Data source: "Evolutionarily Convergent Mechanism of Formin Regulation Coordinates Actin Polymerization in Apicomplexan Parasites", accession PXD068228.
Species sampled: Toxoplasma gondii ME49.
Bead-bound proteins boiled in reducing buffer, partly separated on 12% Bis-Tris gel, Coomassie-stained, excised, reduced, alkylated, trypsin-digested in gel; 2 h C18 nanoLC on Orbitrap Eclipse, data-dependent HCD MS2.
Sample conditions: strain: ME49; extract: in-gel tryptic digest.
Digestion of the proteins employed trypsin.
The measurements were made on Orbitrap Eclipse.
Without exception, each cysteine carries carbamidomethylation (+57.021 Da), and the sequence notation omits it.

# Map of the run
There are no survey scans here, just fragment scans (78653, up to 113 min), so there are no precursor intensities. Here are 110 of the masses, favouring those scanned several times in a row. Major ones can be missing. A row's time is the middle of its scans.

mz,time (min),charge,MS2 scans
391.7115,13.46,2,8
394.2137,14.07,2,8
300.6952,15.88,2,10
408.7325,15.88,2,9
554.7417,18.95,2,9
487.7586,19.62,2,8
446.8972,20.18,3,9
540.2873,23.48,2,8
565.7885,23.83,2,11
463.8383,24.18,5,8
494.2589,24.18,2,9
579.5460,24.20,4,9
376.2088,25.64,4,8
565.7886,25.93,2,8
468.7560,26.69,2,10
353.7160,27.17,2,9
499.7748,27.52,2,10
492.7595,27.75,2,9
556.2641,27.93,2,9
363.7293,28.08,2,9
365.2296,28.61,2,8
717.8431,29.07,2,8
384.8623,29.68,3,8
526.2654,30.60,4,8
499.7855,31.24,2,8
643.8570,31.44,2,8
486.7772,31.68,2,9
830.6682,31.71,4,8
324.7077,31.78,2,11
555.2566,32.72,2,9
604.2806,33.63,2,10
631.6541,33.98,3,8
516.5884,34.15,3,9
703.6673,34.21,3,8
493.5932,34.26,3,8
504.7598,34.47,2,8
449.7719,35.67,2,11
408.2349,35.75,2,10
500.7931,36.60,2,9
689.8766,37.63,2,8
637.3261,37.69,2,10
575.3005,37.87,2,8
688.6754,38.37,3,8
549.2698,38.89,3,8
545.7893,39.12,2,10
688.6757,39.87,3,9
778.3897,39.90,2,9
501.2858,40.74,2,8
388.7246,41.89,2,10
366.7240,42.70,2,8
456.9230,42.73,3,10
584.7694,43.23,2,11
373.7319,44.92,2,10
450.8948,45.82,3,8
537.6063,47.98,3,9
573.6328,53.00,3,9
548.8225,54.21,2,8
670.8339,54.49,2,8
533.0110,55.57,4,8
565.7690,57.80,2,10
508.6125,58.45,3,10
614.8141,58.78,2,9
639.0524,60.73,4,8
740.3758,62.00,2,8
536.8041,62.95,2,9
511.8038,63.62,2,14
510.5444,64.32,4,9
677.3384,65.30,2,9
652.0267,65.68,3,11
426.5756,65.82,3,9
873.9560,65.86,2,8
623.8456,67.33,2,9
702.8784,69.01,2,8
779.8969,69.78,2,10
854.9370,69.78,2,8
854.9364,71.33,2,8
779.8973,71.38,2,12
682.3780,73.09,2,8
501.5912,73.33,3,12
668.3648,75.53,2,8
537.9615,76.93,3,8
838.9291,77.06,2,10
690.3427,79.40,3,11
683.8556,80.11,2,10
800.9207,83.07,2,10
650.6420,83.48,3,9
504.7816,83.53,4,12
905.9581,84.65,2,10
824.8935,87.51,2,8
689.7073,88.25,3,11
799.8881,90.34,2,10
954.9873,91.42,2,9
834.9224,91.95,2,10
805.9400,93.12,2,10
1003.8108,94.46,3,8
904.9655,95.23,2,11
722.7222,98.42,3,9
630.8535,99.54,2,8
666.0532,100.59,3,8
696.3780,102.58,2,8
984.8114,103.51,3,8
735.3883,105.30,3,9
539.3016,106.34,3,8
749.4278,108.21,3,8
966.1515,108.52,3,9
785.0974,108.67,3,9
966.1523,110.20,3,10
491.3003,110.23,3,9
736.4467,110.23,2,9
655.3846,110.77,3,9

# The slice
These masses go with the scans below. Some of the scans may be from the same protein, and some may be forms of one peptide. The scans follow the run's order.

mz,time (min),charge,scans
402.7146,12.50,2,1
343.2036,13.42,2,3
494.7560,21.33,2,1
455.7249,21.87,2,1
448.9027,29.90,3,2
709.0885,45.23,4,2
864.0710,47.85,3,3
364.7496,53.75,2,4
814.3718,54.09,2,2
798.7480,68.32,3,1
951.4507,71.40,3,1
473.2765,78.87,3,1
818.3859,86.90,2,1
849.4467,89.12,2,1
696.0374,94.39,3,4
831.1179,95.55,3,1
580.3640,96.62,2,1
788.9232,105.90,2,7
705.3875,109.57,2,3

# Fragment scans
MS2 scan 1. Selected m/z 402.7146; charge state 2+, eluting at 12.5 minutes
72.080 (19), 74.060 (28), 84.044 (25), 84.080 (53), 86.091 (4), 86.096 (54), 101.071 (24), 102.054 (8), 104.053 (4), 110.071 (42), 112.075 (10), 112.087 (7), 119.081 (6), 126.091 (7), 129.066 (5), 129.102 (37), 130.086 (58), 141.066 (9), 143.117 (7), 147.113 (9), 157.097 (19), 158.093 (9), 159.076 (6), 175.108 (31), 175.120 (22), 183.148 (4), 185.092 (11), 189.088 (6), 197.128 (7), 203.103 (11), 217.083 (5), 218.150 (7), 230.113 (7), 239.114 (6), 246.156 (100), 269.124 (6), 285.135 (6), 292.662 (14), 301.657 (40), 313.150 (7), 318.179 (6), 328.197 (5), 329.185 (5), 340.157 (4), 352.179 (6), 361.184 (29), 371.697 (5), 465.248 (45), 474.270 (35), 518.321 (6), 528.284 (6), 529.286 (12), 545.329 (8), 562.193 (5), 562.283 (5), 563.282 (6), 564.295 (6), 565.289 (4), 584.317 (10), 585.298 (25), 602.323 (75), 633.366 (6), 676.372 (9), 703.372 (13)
Ion assignments: 74.06 = a1, 112.09 = immonium R-17, 158.09 = y1-17, 175.11 = a2, 175.12 = y1, 185.09 = b2-18, 203.10 = b2, 246.16 = y2, 292.66 = y6-18(2+), 584.32 = y6-18, 585.30 = y6-17, 602.32 = y6, 703.37 = y7
Best hit: TTTGTPAR, 90%
From: Uncharacterized protein (TGME49_292975, A0A125YQR9)

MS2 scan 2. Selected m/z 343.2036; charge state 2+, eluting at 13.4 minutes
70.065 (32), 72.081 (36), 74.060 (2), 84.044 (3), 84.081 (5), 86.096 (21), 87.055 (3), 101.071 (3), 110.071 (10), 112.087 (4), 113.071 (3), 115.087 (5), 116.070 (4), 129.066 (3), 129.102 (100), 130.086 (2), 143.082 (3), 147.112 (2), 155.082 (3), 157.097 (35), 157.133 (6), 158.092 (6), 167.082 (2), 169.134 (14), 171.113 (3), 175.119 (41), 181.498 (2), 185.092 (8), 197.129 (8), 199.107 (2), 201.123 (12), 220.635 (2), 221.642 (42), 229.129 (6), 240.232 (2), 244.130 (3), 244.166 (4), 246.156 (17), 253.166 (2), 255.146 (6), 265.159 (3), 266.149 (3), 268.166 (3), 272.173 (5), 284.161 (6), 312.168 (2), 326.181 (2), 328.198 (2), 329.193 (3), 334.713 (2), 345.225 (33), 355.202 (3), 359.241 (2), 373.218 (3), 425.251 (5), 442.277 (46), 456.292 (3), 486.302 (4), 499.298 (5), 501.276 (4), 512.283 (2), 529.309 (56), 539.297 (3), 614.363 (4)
Ion assignments: 70.07 = immonium P, 72.08 = immonium V, 112.09 = immonium R-17, 129.10 = a2, 157.10 = b2, 158.09 = y1-17, 167.08 = SP-18 internal, 169.13 = PV-28 internal, 171.11 = VA internal, 175.12 = y1, 185.09 = SP internal, 197.13 = PV internal, 221.64 = y4(2+), 229.13 = y2-17, 244.13 = b3, 246.16 = y2, 265.16 = y5(2+), 266.15 = VSP-18 internal, 268.17 = PVA internal, 284.16 = VSP internal, 328.20 = y3-17, 345.23 = y3, 425.25 = y4-17, 442.28 = y4, 512.28 = y5-17, 529.31 = y5
Best hit: GVSPVAR, 90%
From: UDP-galactose transporter family protein (TGME49_254580, A0A125YW98)

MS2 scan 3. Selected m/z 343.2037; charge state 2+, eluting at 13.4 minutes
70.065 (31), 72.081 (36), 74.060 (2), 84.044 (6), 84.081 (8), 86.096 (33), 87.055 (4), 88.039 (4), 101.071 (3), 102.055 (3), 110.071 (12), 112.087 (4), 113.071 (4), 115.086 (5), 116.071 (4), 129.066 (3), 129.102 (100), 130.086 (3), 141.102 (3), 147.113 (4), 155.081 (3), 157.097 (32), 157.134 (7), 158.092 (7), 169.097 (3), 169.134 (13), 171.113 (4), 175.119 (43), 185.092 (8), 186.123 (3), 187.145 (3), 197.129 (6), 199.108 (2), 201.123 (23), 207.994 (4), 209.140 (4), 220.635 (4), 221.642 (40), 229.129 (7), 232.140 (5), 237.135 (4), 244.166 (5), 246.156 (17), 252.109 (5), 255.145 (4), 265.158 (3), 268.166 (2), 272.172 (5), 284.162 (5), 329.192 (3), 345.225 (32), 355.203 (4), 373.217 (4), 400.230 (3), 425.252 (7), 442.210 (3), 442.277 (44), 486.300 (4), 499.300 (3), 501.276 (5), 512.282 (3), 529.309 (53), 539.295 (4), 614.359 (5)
The same precursor as scan 2 and at about the same time. Recurring here: scan 2's b2, y1, y2, y3, y4, y4(2+), y5 and y5(2+).
Ion assignments: 70.07 = immonium P, 72.08 = immonium V, 112.09 = immonium R-17, 129.10 = a2, 157.10 = b2, 158.09 = y1-17, 169.13 = PV-28 internal, 171.11 = VA internal, 175.12 = y1, 185.09 = SP internal, 197.13 = PV internal, 221.64 = y4(2+), 229.13 = y2-17, 246.16 = y2, 265.16 = y5(2+), 268.17 = PVA internal, 284.16 = VSP internal, 345.23 = y3, 425.25 = y4-17, 442.28 = y4, 512.28 = y5-17, 529.31 = y5
Best hit: GVSPVAR, 95%
From: UDP-galactose transporter family protein (TGME49_254580, A0A125YW98)

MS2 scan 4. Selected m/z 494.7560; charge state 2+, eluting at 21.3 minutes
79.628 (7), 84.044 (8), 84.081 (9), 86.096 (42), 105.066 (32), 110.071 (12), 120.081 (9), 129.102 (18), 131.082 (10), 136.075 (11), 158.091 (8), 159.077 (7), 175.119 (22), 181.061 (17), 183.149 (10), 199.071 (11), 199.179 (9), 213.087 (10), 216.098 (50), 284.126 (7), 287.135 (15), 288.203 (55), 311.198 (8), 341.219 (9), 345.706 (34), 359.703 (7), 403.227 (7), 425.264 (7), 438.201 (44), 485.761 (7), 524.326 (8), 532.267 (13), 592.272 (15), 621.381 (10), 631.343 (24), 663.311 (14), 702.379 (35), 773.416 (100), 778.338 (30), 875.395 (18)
Ion assignments: 84.04 = immonium E-18, 86.10 = immonium L/I, 158.09 = y1-17, 175.12 = y1, 199.07 = b2-17, 216.10 = b2, 287.14 = b3, 288.20 = y2, 403.23 = y3, 532.27 = y4, 631.34 = y5, 702.38 = y6, 773.42 = y7
Best hit: SQAAVEDLR, 99%
From: Serine/threonine-protein phosphatase T (TGME49_312200, A0A125YH76)

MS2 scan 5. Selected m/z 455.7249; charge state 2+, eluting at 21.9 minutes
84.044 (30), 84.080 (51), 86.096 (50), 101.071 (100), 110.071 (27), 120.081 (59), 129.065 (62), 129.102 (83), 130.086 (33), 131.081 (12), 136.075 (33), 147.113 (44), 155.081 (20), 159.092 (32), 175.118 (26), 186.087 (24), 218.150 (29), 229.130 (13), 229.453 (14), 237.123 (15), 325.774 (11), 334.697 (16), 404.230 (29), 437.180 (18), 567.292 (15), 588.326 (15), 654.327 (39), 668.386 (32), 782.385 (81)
Ion assignments: 84.08 = immonium K-17, 101.07 = a2, 129.07 = b2, 129.10 = y1-18, 130.09 = y1-17, 136.08 = immonium Y, 147.11 = y1, 159.09 = immonium W, 186.09 = b3, 218.15 = y2, 404.23 = y3, 437.18 = SYW internal, 567.29 = y4, 654.33 = y5, 782.39 = y7
Best hit: GAGASYWAK, 99%
From: WD domain, G-beta repeat-containing protein (TGME49_254500, S8GIK8)

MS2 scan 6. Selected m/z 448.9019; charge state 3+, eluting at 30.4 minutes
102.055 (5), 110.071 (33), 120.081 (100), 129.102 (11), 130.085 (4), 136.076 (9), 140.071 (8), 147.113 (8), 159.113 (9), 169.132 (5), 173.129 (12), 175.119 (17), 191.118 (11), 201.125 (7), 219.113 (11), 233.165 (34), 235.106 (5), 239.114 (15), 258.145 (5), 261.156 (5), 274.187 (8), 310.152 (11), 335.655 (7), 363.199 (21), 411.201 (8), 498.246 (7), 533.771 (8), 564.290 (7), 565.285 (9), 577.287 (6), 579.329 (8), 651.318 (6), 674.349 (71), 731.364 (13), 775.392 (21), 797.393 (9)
Ion assignments: 110.07 = immonium H, 120.08 = immonium F, 175.12 = y1, 233.17 = a2, 239.11 = TH internal, 261.16 = b2, 310.15 = ATH internal, 363.20 = y3, 411.20 = ATHT internal, 498.25 = y9-18(2+), 533.77 = y10-18(2+), 577.29 = y5, 674.35 = y6, 775.39 = y7
Best hit: FLATHTPVDSTR, 99%
From: Uncharacterized protein (TGME49_292975, A0A125YQR9)

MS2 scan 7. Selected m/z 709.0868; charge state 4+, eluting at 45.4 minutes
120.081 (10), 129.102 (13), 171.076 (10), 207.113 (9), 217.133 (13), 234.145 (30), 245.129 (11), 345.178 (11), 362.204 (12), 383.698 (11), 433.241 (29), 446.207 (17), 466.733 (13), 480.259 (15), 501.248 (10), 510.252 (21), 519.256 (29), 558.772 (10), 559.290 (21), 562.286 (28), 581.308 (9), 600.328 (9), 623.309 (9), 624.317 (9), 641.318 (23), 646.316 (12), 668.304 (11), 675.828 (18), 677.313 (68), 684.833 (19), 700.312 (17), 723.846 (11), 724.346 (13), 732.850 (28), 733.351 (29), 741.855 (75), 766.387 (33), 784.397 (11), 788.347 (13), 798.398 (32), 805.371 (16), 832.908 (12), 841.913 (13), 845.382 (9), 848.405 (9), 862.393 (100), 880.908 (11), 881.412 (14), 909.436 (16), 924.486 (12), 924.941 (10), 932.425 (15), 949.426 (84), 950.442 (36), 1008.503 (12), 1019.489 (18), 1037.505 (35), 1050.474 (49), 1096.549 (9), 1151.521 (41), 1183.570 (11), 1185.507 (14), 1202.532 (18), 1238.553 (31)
Ion assignments: 120.08 = immonium F, 129.10 = y1-18, 217.13 = PF-28 internal, 234.15 = y2, 245.13 = PF internal, 345.18 = y3-17, 362.20 = y3, 383.70 = b8(2+), 433.24 = y4, 446.21 = PFSN internal, 466.73 = b10-18(2+), 480.26 = b4, 510.25 = b11-18(2+), 519.26 = b11(2+), 558.77 = b12-18(2+), 559.29 = PFSNL internal, 562.29 = y5, 581.31 = b5, 641.32 = b13(2+), 675.83 = b14-18(2+), 677.31 = y6, 684.83 = b14(2+), 724.35 = y14-18(2+), 732.85 = b15-18(2+), 733.35 = y14(2+), 741.86 = b15(2+), 766.39 = b8, 788.35 = y7-17, 798.40 = b16(2+), 805.37 = y7, 832.91 = b17-18(2+), 841.91 = b17(2+), 862.39 = y8, 949.43 = y9, 1019.49 = b11-18, 1037.51 = b11, 1050.47 = y10, 1151.52 = y11, 1238.55 = y12
Best hit: DKHVTGAGPSSPFSNLSTTSGQDEAQSK, 99%
From: UDP-galactose transporter family protein (TGME49_254580, A0A125YW98)

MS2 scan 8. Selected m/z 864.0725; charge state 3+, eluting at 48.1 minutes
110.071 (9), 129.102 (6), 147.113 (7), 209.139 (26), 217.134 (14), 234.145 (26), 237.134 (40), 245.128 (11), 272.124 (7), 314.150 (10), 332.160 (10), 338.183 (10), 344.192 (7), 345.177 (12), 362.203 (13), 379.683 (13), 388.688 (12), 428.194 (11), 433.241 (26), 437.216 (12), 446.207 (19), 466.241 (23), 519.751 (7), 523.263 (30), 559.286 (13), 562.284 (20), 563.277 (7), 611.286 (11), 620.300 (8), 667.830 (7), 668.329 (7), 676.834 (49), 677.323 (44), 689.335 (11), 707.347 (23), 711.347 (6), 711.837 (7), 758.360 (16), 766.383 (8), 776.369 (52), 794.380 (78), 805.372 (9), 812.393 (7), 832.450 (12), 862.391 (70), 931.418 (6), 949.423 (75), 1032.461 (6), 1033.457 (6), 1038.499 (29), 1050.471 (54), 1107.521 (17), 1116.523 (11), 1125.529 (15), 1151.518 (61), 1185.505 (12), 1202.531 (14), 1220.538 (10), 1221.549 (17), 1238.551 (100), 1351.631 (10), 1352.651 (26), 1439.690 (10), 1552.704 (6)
Compared with scan 7, this peptide measures about 243.12 Da lighter. Recurring here: that scan's y4, y5, y7, y8, y9, y10, y11 and y12. Moved by the same mass, divided by the ion's charge: that scan's b4 to 237.13 (b2 here), b5 to 338.18 (b3 here), b8 to 523.26 (b6 here), b11 to 794.38 (b9 here), b13(2+) to 519.75 (b11(2+) here).
Ion assignments: 110.07 = immonium H, 129.10 = y1-18, 147.11 = y1, 209.14 = a2, 217.13 = PF-28 internal, 234.15 = y2, 237.13 = b2, 245.13 = PF internal, 272.12 = PSS internal, 314.15 = SPF-18 internal, 332.16 = SPF internal, 338.18 = b3, 344.19 = y3-18, 345.18 = y3-17, 362.20 = y3, 388.69 = b9-18(2+), 433.24 = y4, 437.22 = b10-18(2+), 446.21 = PFSN internal, 466.24 = b5, 519.75 = b11(2+), 523.26 = b6, 559.29 = PFSNL internal, 562.28 = y5, 563.28 = b12(2+), 611.29 = b13-18(2+), 667.83 = b14-18(2+), 668.33 = b14-18(2+) M+1, 676.83 = b14(2+), 689.34 = b8-18, 707.35 = b8, 711.35 = b15-18(2+), 711.84 = b15-17(2+), 766.38 = a9, 776.37 = b9-18, 794.38 = b9, 805.37 = y7, 812.39 = b17-18(2+), 862.39 = y8, 931.42 = y9-18, 949.42 = y9, 1032.46 = y10-18, 1033.46 = y10-18 M+1, 1038.50 = b11, 1050.47 = y10, 1107.52 = b12-18, 1125.53 = b12, 1151.52 = y11, 1220.54 = y12-18, 1238.55 = y12, 1351.63 = y13, 1352.65 = b14, 1439.69 = b15, 1552.70 = y15
Best hit: HVTGAGPSSPFSNLSTTSGQDEAQSK, 99%
From: UDP-galactose transporter family protein (TGME49_254580, A0A125YW98)

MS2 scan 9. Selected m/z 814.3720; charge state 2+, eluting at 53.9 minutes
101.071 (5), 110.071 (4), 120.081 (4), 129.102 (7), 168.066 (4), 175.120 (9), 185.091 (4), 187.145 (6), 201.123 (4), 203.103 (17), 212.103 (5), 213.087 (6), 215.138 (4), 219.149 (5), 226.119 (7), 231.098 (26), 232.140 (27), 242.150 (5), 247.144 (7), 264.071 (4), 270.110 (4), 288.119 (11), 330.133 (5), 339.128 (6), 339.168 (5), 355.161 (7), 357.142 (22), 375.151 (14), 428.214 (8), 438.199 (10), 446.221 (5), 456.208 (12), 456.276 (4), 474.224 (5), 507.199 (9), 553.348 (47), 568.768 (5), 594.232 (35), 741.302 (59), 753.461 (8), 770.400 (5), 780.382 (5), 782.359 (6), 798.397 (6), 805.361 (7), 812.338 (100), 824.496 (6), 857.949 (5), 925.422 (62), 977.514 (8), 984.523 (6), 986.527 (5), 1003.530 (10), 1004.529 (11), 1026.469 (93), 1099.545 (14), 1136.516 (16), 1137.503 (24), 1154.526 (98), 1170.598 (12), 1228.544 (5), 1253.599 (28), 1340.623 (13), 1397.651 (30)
Ion assignments: 101.07 = immonium Q, 120.08 = immonium F, 175.12 = y1, 187.15 = TL-28 internal, 203.10 = a2, 213.09 = b2-18, 215.14 = TL internal, 231.10 = b2, 232.14 = y2, 270.11 = b3-18, 288.12 = b3, 357.14 = b4-18, 375.15 = b4, 456.21 = b5-18, 474.22 = b5, 507.20 = y4, 568.77 = y10-18(2+), 594.23 = y5, 741.30 = y6, 798.40 = b8-18, 805.36 = parent-18(2+), 812.34 = y7, 925.42 = y8, 1026.47 = y9, 1136.52 = y10-18, 1137.50 = y10-17, 1154.53 = y10, 1253.60 = y11, 1340.62 = y12, 1397.65 = y13
Best hit: TEGSVQTLAFSCDGR, 99%
From: WD domain, G-beta repeat-containing protein (TGME49_254500, S8GIK8)

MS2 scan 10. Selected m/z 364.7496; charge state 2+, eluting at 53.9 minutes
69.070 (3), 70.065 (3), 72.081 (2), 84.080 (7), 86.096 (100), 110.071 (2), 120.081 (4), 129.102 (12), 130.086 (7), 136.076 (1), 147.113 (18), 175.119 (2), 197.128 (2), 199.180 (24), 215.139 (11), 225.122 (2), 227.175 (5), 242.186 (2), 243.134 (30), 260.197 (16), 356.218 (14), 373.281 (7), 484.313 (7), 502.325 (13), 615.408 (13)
Ion assignments: no ion series assigned
Best hit: unknown

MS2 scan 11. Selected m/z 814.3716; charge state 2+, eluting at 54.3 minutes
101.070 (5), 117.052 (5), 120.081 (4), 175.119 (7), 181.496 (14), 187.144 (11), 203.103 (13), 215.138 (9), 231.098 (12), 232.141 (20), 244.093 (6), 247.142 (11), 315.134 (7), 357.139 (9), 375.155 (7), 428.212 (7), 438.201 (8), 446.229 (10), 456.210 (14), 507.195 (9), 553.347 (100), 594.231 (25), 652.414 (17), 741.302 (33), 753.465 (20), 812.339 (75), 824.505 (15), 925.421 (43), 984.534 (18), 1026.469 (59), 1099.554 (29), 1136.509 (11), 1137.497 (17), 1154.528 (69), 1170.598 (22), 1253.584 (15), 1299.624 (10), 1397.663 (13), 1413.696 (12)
The same precursor as scan 9 and at about the same time. Recurring here: that scan's y4, y5, y6, y7, y8, y9, y10 and y13.
Ion assignments: 101.07 = immonium Q, 120.08 = immonium F, 175.12 = y1, 187.14 = TL-28 internal, 203.10 = a2, 215.14 = TL internal, 231.10 = b2, 232.14 = y2, 357.14 = b4-18, 375.16 = b4, 456.21 = b5-18, 507.20 = y4, 594.23 = y5, 741.30 = y6, 812.34 = y7, 925.42 = y8, 1026.47 = y9, 1136.51 = y10-18, 1137.50 = y10-17, 1154.53 = y10, 1397.66 = y13
Best hit: TEGSVQTLAFSCDGR, 99%
From: WD domain, G-beta repeat-containing protein (TGME49_254500, S8GIK8)

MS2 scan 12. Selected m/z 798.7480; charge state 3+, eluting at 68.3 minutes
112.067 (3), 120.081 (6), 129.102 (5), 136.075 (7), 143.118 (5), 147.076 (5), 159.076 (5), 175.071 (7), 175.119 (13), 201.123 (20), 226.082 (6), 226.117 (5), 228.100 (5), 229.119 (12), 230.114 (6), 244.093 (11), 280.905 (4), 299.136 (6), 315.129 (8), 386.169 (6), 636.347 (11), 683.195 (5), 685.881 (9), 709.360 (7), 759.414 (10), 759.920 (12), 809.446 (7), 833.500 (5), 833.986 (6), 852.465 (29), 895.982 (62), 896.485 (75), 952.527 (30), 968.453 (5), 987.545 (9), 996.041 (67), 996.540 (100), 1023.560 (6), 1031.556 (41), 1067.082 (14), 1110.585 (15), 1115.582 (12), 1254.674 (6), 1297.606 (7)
Ion assignments: 120.08 = immonium F, 147.08 = a2, 159.08 = SA internal, 175.07 = b2, 175.12 = y1, 201.12 = SL internal, 230.11 = SAA internal, 244.09 = b3-18, 315.13 = b4-18, 386.17 = b5-18, 636.35 = y12(2+), 685.88 = y13(2+), 759.41 = y14(2+), 759.92 = y14(2+) M+1, 852.47 = y16(2+), 895.98 = y17(2+), 896.49 = y17(2+) M+1, 952.53 = y18(2+), 996.04 = y19(2+), 996.54 = y19(2+) M+1, 1031.56 = y20(2+), 1067.08 = y21(2+), 1110.59 = b23(2+), 1115.58 = y11, 1254.67 = y12-17
Best hit: SSSAASLSSVFVRPSSAQASQLAR, 99%
From: Uncharacterized protein (TGME49_292975, A0A125YQR9)

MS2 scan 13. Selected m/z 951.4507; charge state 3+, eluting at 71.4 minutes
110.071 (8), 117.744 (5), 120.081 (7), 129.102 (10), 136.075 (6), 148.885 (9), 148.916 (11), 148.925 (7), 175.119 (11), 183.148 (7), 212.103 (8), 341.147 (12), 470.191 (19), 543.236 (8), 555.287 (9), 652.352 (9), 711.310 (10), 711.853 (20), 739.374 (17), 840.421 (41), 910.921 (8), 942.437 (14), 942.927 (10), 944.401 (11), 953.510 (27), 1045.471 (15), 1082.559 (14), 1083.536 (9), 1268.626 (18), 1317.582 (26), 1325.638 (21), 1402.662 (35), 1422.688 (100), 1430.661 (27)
Ion assignments: 120.08 = immonium F, 175.12 = y1, 212.10 = PGG internal, 341.15 = PGGE internal, 470.19 = PGGEE internal, 543.24 = b11-17(2+), 652.35 = y6, 711.31 = b6-18, 711.85 = y14(2+), 739.37 = y7, 840.42 = y8, 944.40 = b9, 953.51 = y9, 1045.47 = b10, 1082.56 = y10, 1268.63 = y12, 1317.58 = b14, 1325.64 = y13, 1402.66 = a15, 1422.69 = y14, 1430.66 = b15
Best hit: EDDRNVSGATGASGLPGGEEITSGFATTR, 90%
From: Uncharacterized protein (TGME49_292975, A0A125YQR9)

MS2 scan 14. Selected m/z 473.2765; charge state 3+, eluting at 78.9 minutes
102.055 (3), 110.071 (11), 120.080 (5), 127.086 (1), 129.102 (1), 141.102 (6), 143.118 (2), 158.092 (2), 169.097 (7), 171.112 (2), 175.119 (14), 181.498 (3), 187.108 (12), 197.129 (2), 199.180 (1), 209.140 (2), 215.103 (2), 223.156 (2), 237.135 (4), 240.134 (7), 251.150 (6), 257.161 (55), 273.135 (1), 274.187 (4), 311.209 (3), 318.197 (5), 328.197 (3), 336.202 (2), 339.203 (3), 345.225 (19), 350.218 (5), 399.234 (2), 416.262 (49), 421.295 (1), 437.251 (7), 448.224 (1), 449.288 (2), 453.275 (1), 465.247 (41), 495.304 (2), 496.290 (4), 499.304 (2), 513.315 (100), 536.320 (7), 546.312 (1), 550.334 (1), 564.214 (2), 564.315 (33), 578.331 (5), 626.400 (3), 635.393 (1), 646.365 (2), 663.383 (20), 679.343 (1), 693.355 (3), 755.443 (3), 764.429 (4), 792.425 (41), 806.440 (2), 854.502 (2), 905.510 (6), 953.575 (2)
Ion assignments: 102.06 = immonium E, 110.07 = immonium H, 141.10 = PA-28 internal, 143.12 = AV-28 internal, 158.09 = y1-17, 169.10 = PA internal, 171.11 = AV internal, 175.12 = y1, 187.11 = a2, 209.14 = HV-28 internal, 215.10 = b2, 223.16 = LH-28 internal, 237.14 = HV internal, 240.13 = PAA internal, 251.15 = LH internal, 257.16 = y5(2+), 274.19 = y2, 328.20 = y3-17, 336.20 = HVV internal, 339.20 = PAAV internal, 345.23 = y3, 350.22 = VLH internal, 399.23 = y4-17, 416.26 = y4, 437.25 = a4, 449.29 = VLHV internal, 465.25 = b4, 496.29 = y5-17, 513.32 = y5, 536.32 = a5, 564.32 = b5, 626.40 = y6, 635.39 = a6, 663.38 = b6, 755.44 = y7, 764.43 = a7, 792.43 = b7, 905.51 = b8, 953.58 = y9
Best hit: DVLHVVELPAAVR, 99%
From: WD domain, G-beta repeat-containing protein (TGME49_254500, S8GIK8)

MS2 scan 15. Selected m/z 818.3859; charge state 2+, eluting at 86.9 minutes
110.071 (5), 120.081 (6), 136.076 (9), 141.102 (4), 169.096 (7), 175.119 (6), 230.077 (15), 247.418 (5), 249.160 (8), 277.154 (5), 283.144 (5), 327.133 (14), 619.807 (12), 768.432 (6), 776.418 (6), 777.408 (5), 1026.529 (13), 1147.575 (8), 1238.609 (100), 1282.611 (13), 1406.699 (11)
Ion assignments: 120.08 = immonium F, 136.08 = immonium Y, 141.10 = PA-28 internal, 169.10 = PA internal, 175.12 = y1, 230.08 = b2, 249.16 = YL-28 internal, 277.15 = YL internal, 327.13 = b3, 619.81 = y10(2+), 1026.53 = y8, 1238.61 = y10, 1406.70 = y12
Best hit: DNPAPDEEYLFGLR, 90%
From: Kinase (TGME49_208070, S8FF35)

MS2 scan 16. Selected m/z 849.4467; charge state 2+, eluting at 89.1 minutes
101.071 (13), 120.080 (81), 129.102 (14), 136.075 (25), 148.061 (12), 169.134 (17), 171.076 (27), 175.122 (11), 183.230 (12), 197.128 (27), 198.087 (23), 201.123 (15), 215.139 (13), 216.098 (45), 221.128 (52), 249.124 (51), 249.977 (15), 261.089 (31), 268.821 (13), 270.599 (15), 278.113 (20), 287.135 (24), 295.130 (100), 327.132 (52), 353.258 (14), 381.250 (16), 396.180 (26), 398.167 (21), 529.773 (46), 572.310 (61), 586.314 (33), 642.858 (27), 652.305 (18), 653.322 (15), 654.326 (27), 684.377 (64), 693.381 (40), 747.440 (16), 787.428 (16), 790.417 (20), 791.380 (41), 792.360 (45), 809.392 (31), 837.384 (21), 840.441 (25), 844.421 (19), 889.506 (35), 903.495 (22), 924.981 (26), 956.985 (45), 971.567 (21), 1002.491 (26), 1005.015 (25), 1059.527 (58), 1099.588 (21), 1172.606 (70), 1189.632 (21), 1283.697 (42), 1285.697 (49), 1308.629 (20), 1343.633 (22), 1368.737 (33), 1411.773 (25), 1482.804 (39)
Ion assignments: 101.07 = a1, 120.08 = immonium F, 148.06 = y1, 197.13 = LT-18 internal, 198.09 = b2-18, 215.14 = LT internal, 216.10 = b2, 221.13 = TF-28 internal, 249.12 = TF internal, 287.14 = b3, 295.13 = y2, 327.13 = b4-17, 381.25 = PLGI internal, 396.18 = y3, 398.17 = b5-17, 529.77 = b12-18(2+), 586.31 = b13-18(2+), 642.86 = b14-18(2+), 654.33 = b8-18, 693.38 = b15-18(2+), 791.38 = b9-18, 792.36 = b9-17, 809.39 = b9, 840.44 = parent-18(2+), 889.51 = y8, 1002.49 = b11-17, 1059.53 = b12-17, 1172.61 = b13-17, 1189.63 = b13, 1283.70 = y12, 1285.70 = b14-17, 1411.77 = y14, 1482.80 = y15
Best hit: QSAGASAVHPLGILTFE, 99%
From: WD domain, G-beta repeat-containing protein (TGME49_254500, S8GIK8)

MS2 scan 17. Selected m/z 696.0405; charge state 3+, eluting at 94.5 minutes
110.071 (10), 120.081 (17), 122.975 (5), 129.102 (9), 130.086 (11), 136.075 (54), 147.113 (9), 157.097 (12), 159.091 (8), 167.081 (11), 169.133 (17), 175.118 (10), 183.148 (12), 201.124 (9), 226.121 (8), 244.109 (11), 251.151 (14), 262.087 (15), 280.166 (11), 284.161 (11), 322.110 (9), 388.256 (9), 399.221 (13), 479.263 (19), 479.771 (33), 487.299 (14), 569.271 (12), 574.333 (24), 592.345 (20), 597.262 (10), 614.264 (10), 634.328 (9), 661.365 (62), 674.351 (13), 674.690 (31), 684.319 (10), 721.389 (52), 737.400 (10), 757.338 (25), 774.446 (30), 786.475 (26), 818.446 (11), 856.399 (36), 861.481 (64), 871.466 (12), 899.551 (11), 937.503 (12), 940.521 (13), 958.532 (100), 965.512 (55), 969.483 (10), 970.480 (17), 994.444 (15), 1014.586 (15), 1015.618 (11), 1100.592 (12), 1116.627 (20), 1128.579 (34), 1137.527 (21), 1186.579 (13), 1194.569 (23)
Ion assignments: 110.07 = immonium H, 120.08 = immonium F, 136.08 = immonium Y, 175.12 = y1, 201.12 = a2, 251.15 = LH internal, 479.26 = b4, 479.77 = y9(2+), 487.30 = y4, 574.33 = y5, 592.35 = b5, 661.37 = y6, 674.35 = y12-18(2+), 721.39 = b6, 774.45 = y7, 818.45 = b7, 861.48 = y8, 940.52 = y9-18, 958.53 = y9, 965.51 = b8, 1128.58 = b9
Best hit: LDLHLEPFYPSLSSAQLR, 99%
From: WD domain, G-beta repeat-containing protein (TGME49_254500, S8GIK8)

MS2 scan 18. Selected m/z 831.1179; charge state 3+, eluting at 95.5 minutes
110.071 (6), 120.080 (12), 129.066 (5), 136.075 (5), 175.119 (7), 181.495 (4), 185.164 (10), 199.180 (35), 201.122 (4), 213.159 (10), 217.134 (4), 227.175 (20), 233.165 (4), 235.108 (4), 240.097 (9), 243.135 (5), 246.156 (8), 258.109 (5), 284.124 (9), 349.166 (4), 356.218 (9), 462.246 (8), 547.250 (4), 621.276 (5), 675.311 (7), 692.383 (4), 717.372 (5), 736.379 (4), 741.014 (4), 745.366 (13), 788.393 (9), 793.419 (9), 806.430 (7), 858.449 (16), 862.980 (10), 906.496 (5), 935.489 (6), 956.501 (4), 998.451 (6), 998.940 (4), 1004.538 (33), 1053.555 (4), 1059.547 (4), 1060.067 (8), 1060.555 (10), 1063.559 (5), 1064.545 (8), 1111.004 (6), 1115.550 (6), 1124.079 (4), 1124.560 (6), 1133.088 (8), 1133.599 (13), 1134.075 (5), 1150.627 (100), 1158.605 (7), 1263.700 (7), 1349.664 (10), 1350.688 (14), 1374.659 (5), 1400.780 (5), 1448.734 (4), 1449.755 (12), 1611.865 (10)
Ion assignments: 110.07 = immonium H, 120.08 = immonium F, 136.08 = immonium Y, 175.12 = y1, 199.18 = a2, 227.18 = b2, 240.10 = EQ-18 internal, 243.14 = IE internal, 258.11 = EQ internal, 284.12 = PAD internal, 356.22 = b3, 462.25 = LPNH internal, 692.38 = y6, 793.42 = y7, 806.43 = y14(2+), 862.98 = y15(2+), 906.50 = y8, 935.49 = b17-17(2+), 1004.54 = y18(2+), 1059.55 = y19-18(2+), 1124.08 = y20-18(2+), 1124.56 = y20-17(2+), 1133.09 = y20(2+), 1133.60 = y10-17, 1150.63 = y10, 1263.70 = y11, 1400.78 = y12, 1611.87 = y14
Best hit: IIEQPADLPNHIPFLTSGPIYR, 99%
From: Uncharacterized protein (TGME49_292975, A0A125YQR9)

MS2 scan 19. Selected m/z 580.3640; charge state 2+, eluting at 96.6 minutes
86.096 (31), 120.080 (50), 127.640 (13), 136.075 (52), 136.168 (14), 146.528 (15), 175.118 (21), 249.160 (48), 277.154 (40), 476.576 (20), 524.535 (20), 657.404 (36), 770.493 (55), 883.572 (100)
Ion assignments: 86.10 = immonium L/I, 136.08 = immonium Y, 175.12 = y1, 249.16 = a2, 277.15 = b2, 657.40 = y5, 770.49 = y6, 883.57 = y7
Best hit: YLLLQQLLR, 99%
From: Uncharacterized protein (TGME49_292975, A0A125YQR9)

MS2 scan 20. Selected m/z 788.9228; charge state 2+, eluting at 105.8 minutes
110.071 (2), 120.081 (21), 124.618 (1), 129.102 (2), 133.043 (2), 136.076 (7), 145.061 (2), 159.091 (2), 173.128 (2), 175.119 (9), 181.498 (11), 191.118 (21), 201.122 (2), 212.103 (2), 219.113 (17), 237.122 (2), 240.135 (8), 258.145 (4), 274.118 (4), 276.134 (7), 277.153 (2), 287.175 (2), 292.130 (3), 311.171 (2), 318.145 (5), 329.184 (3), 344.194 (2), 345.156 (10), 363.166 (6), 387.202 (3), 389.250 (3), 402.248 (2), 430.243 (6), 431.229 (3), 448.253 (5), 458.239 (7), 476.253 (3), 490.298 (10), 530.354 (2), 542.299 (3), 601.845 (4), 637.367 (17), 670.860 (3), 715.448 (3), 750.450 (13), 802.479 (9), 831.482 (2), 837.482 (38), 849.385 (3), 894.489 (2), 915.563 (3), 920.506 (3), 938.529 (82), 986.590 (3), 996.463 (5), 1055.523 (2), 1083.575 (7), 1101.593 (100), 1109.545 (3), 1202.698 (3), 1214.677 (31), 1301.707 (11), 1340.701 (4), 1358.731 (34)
Ion assignments: 120.08 = immonium F, 136.08 = immonium Y, 145.06 = GS internal, 173.13 = SL-28 internal, 175.12 = y1, 191.12 = a2, 201.12 = SL internal, 219.11 = b2, 240.14 = GSL-18 internal, 258.15 = GSL internal, 274.12 = FGS-18 internal, 276.13 = b3, 277.15 = LY internal, 292.13 = FGS internal, 345.16 = b4-18, 363.17 = b4, 389.25 = y3, 448.25 = a5, 458.24 = b5-18, 476.25 = b5, 490.30 = y4, 542.30 = y9-18(2+), 637.37 = y5, 670.86 = y12-18(2+), 750.45 = y6, 837.48 = y7, 938.53 = y8, 1083.58 = y9-18, 1101.59 = y9, 1214.68 = y10, 1301.71 = y11, 1358.73 = y12
Best hit: AFGSLYTSLFTTLR, 99%
From: UDP-galactose transporter family protein (TGME49_254580, A0A125YW98)

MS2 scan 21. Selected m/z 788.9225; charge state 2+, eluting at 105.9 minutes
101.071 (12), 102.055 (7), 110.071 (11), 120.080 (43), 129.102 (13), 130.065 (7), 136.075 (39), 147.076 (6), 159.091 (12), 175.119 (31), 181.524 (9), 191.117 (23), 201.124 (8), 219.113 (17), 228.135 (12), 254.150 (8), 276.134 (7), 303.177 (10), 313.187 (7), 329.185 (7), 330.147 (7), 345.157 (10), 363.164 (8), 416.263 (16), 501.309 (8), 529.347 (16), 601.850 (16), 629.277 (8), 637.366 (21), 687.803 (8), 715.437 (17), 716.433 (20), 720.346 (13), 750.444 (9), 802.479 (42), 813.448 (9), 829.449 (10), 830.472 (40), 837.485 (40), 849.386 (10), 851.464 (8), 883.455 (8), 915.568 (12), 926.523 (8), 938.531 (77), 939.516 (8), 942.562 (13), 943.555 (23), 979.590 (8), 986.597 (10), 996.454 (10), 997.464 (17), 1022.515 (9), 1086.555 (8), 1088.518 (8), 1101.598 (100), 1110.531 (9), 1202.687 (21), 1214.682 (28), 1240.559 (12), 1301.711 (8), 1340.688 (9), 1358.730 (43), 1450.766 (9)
The same precursor as scan 20 and at about the same time. The peaks in common include that scan's y5, y6, y7, y8, y9, y10, y11 and y12.
Ion assignments: 120.08 = immonium F, 136.08 = immonium Y, 175.12 = y1, 191.12 = a2, 201.12 = SL internal, 219.11 = b2, 276.13 = b3, 345.16 = b4-18, 363.16 = b4, 637.37 = y5, 750.44 = y6, 837.49 = y7, 938.53 = y8, 1101.60 = y9, 1214.68 = y10, 1301.71 = y11, 1358.73 = y12
Best hit: AFGSLYTSLFTTLR, 99%
From: UDP-galactose transporter family protein (TGME49_254580, A0A125YW98)

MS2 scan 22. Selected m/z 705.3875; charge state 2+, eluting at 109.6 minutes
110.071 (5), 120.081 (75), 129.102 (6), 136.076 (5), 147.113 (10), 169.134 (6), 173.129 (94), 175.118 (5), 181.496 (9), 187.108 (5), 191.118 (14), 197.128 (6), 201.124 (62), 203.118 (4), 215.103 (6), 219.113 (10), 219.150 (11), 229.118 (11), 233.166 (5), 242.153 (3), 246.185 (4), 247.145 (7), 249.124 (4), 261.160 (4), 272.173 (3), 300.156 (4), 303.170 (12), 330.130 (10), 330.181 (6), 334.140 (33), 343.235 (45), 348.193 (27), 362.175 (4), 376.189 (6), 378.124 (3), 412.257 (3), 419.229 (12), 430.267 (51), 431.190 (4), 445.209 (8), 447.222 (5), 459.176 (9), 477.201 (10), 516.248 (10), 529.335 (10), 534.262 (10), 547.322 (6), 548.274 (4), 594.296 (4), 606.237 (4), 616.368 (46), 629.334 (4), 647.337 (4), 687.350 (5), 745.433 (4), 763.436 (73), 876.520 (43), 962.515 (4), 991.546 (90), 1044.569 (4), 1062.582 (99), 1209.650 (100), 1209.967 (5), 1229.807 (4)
Ion assignments: 120.08 = immonium F, 129.10 = y1-18, 147.11 = y1, 169.13 = PV-28 internal, 173.13 = a2, 187.11 = SV internal, 191.12 = FA-28 internal, 197.13 = PV internal, 201.12 = b2, 219.11 = FA internal, 229.12 = DL internal, 233.17 = LF-28 internal, 246.19 = y2, 261.16 = LF internal, 300.16 = ADL internal, 330.18 = b3-18, 334.14 = FAD internal, 343.24 = y3, 348.19 = b3, 376.19 = DLF internal, 412.26 = y4-18, 419.23 = b4, 430.27 = y4, 447.22 = LFAD internal, 516.25 = b5-18, 529.34 = y5, 534.26 = b5, 616.37 = y6, 629.33 = b6-18, 647.34 = b6, 745.43 = y7-18, 763.44 = y7, 876.52 = y8, 991.55 = y9, 1044.57 = y10-18, 1062.58 = y10, 1209.65 = y11
Best hit: SLFADLFSVSPVK, 99%
From: WD domain, G-beta repeat-containing protein (TGME49_254500, S8GIK8)

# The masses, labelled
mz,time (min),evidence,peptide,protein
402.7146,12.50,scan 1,TTTGTPAR,Uncharacterized protein (A0A125YQR9)
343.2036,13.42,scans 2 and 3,GVSPVAR,UDP-galactose transporter family protein (A0A125YW98)
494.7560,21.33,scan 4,SQAAVEDLR,Serine/threonine-protein phosphatase T (A0A125YH76)
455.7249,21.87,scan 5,GAGASYWAK,"WD domain, G-beta repeat-containing protein (S8GIK8)"
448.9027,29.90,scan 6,FLATHTPVDSTR,Uncharacterized protein (A0A125YQR9)
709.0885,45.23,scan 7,DKHVTGAGPSSPFSNLSTTSGQDEAQSK,UDP-galactose transporter family protein (A0A125YW98)
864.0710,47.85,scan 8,HVTGAGPSSPFSNLSTTSGQDEAQSK,UDP-galactose transporter family protein (A0A125YW98)
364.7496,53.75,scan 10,unassigned,-
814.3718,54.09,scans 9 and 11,TEGSVQTLAFSCDGR,"WD domain, G-beta repeat-containing protein (S8GIK8)"
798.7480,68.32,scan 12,SSSAASLSSVFVRPSSAQASQLAR,Uncharacterized protein (A0A125YQR9)
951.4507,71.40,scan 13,EDDRNVSGATGASGLPGGEEITSGFATTR,Uncharacterized protein (A0A125YQR9)
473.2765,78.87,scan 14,DVLHVVELPAAVR,"WD domain, G-beta repeat-containing protein (S8GIK8)"
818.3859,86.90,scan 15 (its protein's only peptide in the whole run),DNPAPDEEYLFGLR,Kinase (S8FF35) (rests on one peptide)
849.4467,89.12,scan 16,QSAGASAVHPLGILTFE,"WD domain, G-beta repeat-containing protein (S8GIK8)"
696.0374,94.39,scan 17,LDLHLEPFYPSLSSAQLR,"WD domain, G-beta repeat-containing protein (S8GIK8)"
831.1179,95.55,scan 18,IIEQPADLPNHIPFLTSGPIYR,Uncharacterized protein (A0A125YQR9)
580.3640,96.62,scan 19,YLLLQQLLR,Uncharacterized protein (A0A125YQR9)
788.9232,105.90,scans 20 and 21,AFGSLYTSLFTTLR,UDP-galactose transporter family protein (A0A125YW98)
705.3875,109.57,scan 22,SLFADLFSVSPVK,"WD domain, G-beta repeat-containing protein (S8GIK8)"

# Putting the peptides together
- Scans 1, 6, 12, 13, 18 and 19: 6 peptides of Uncharacterized protein (TGME49_292975, A0A125YQR9). These scans cover residues 334-357, 1198-1206, 1646-1653, 1948-1976 and 2440-2473 of its 2746 residues.
- Scans 2, 3, 7, 8, 20 and 21: 4 peptides of UDP-galactose transporter family protein (TGME49_254580, A0A125YW98). These scans cover residues 11-17, 20-47 and 325-338 of its 413 residues.
- Scans 5, 9, 11, 14, 16, 17 and 22: 6 peptides of WD domain, G-beta repeat-containing protein (TGME49_254500, S8GIK8). These scans cover residues 9-26, 29-41, 220-232, 459-473 and 561-586 of its 586 residues.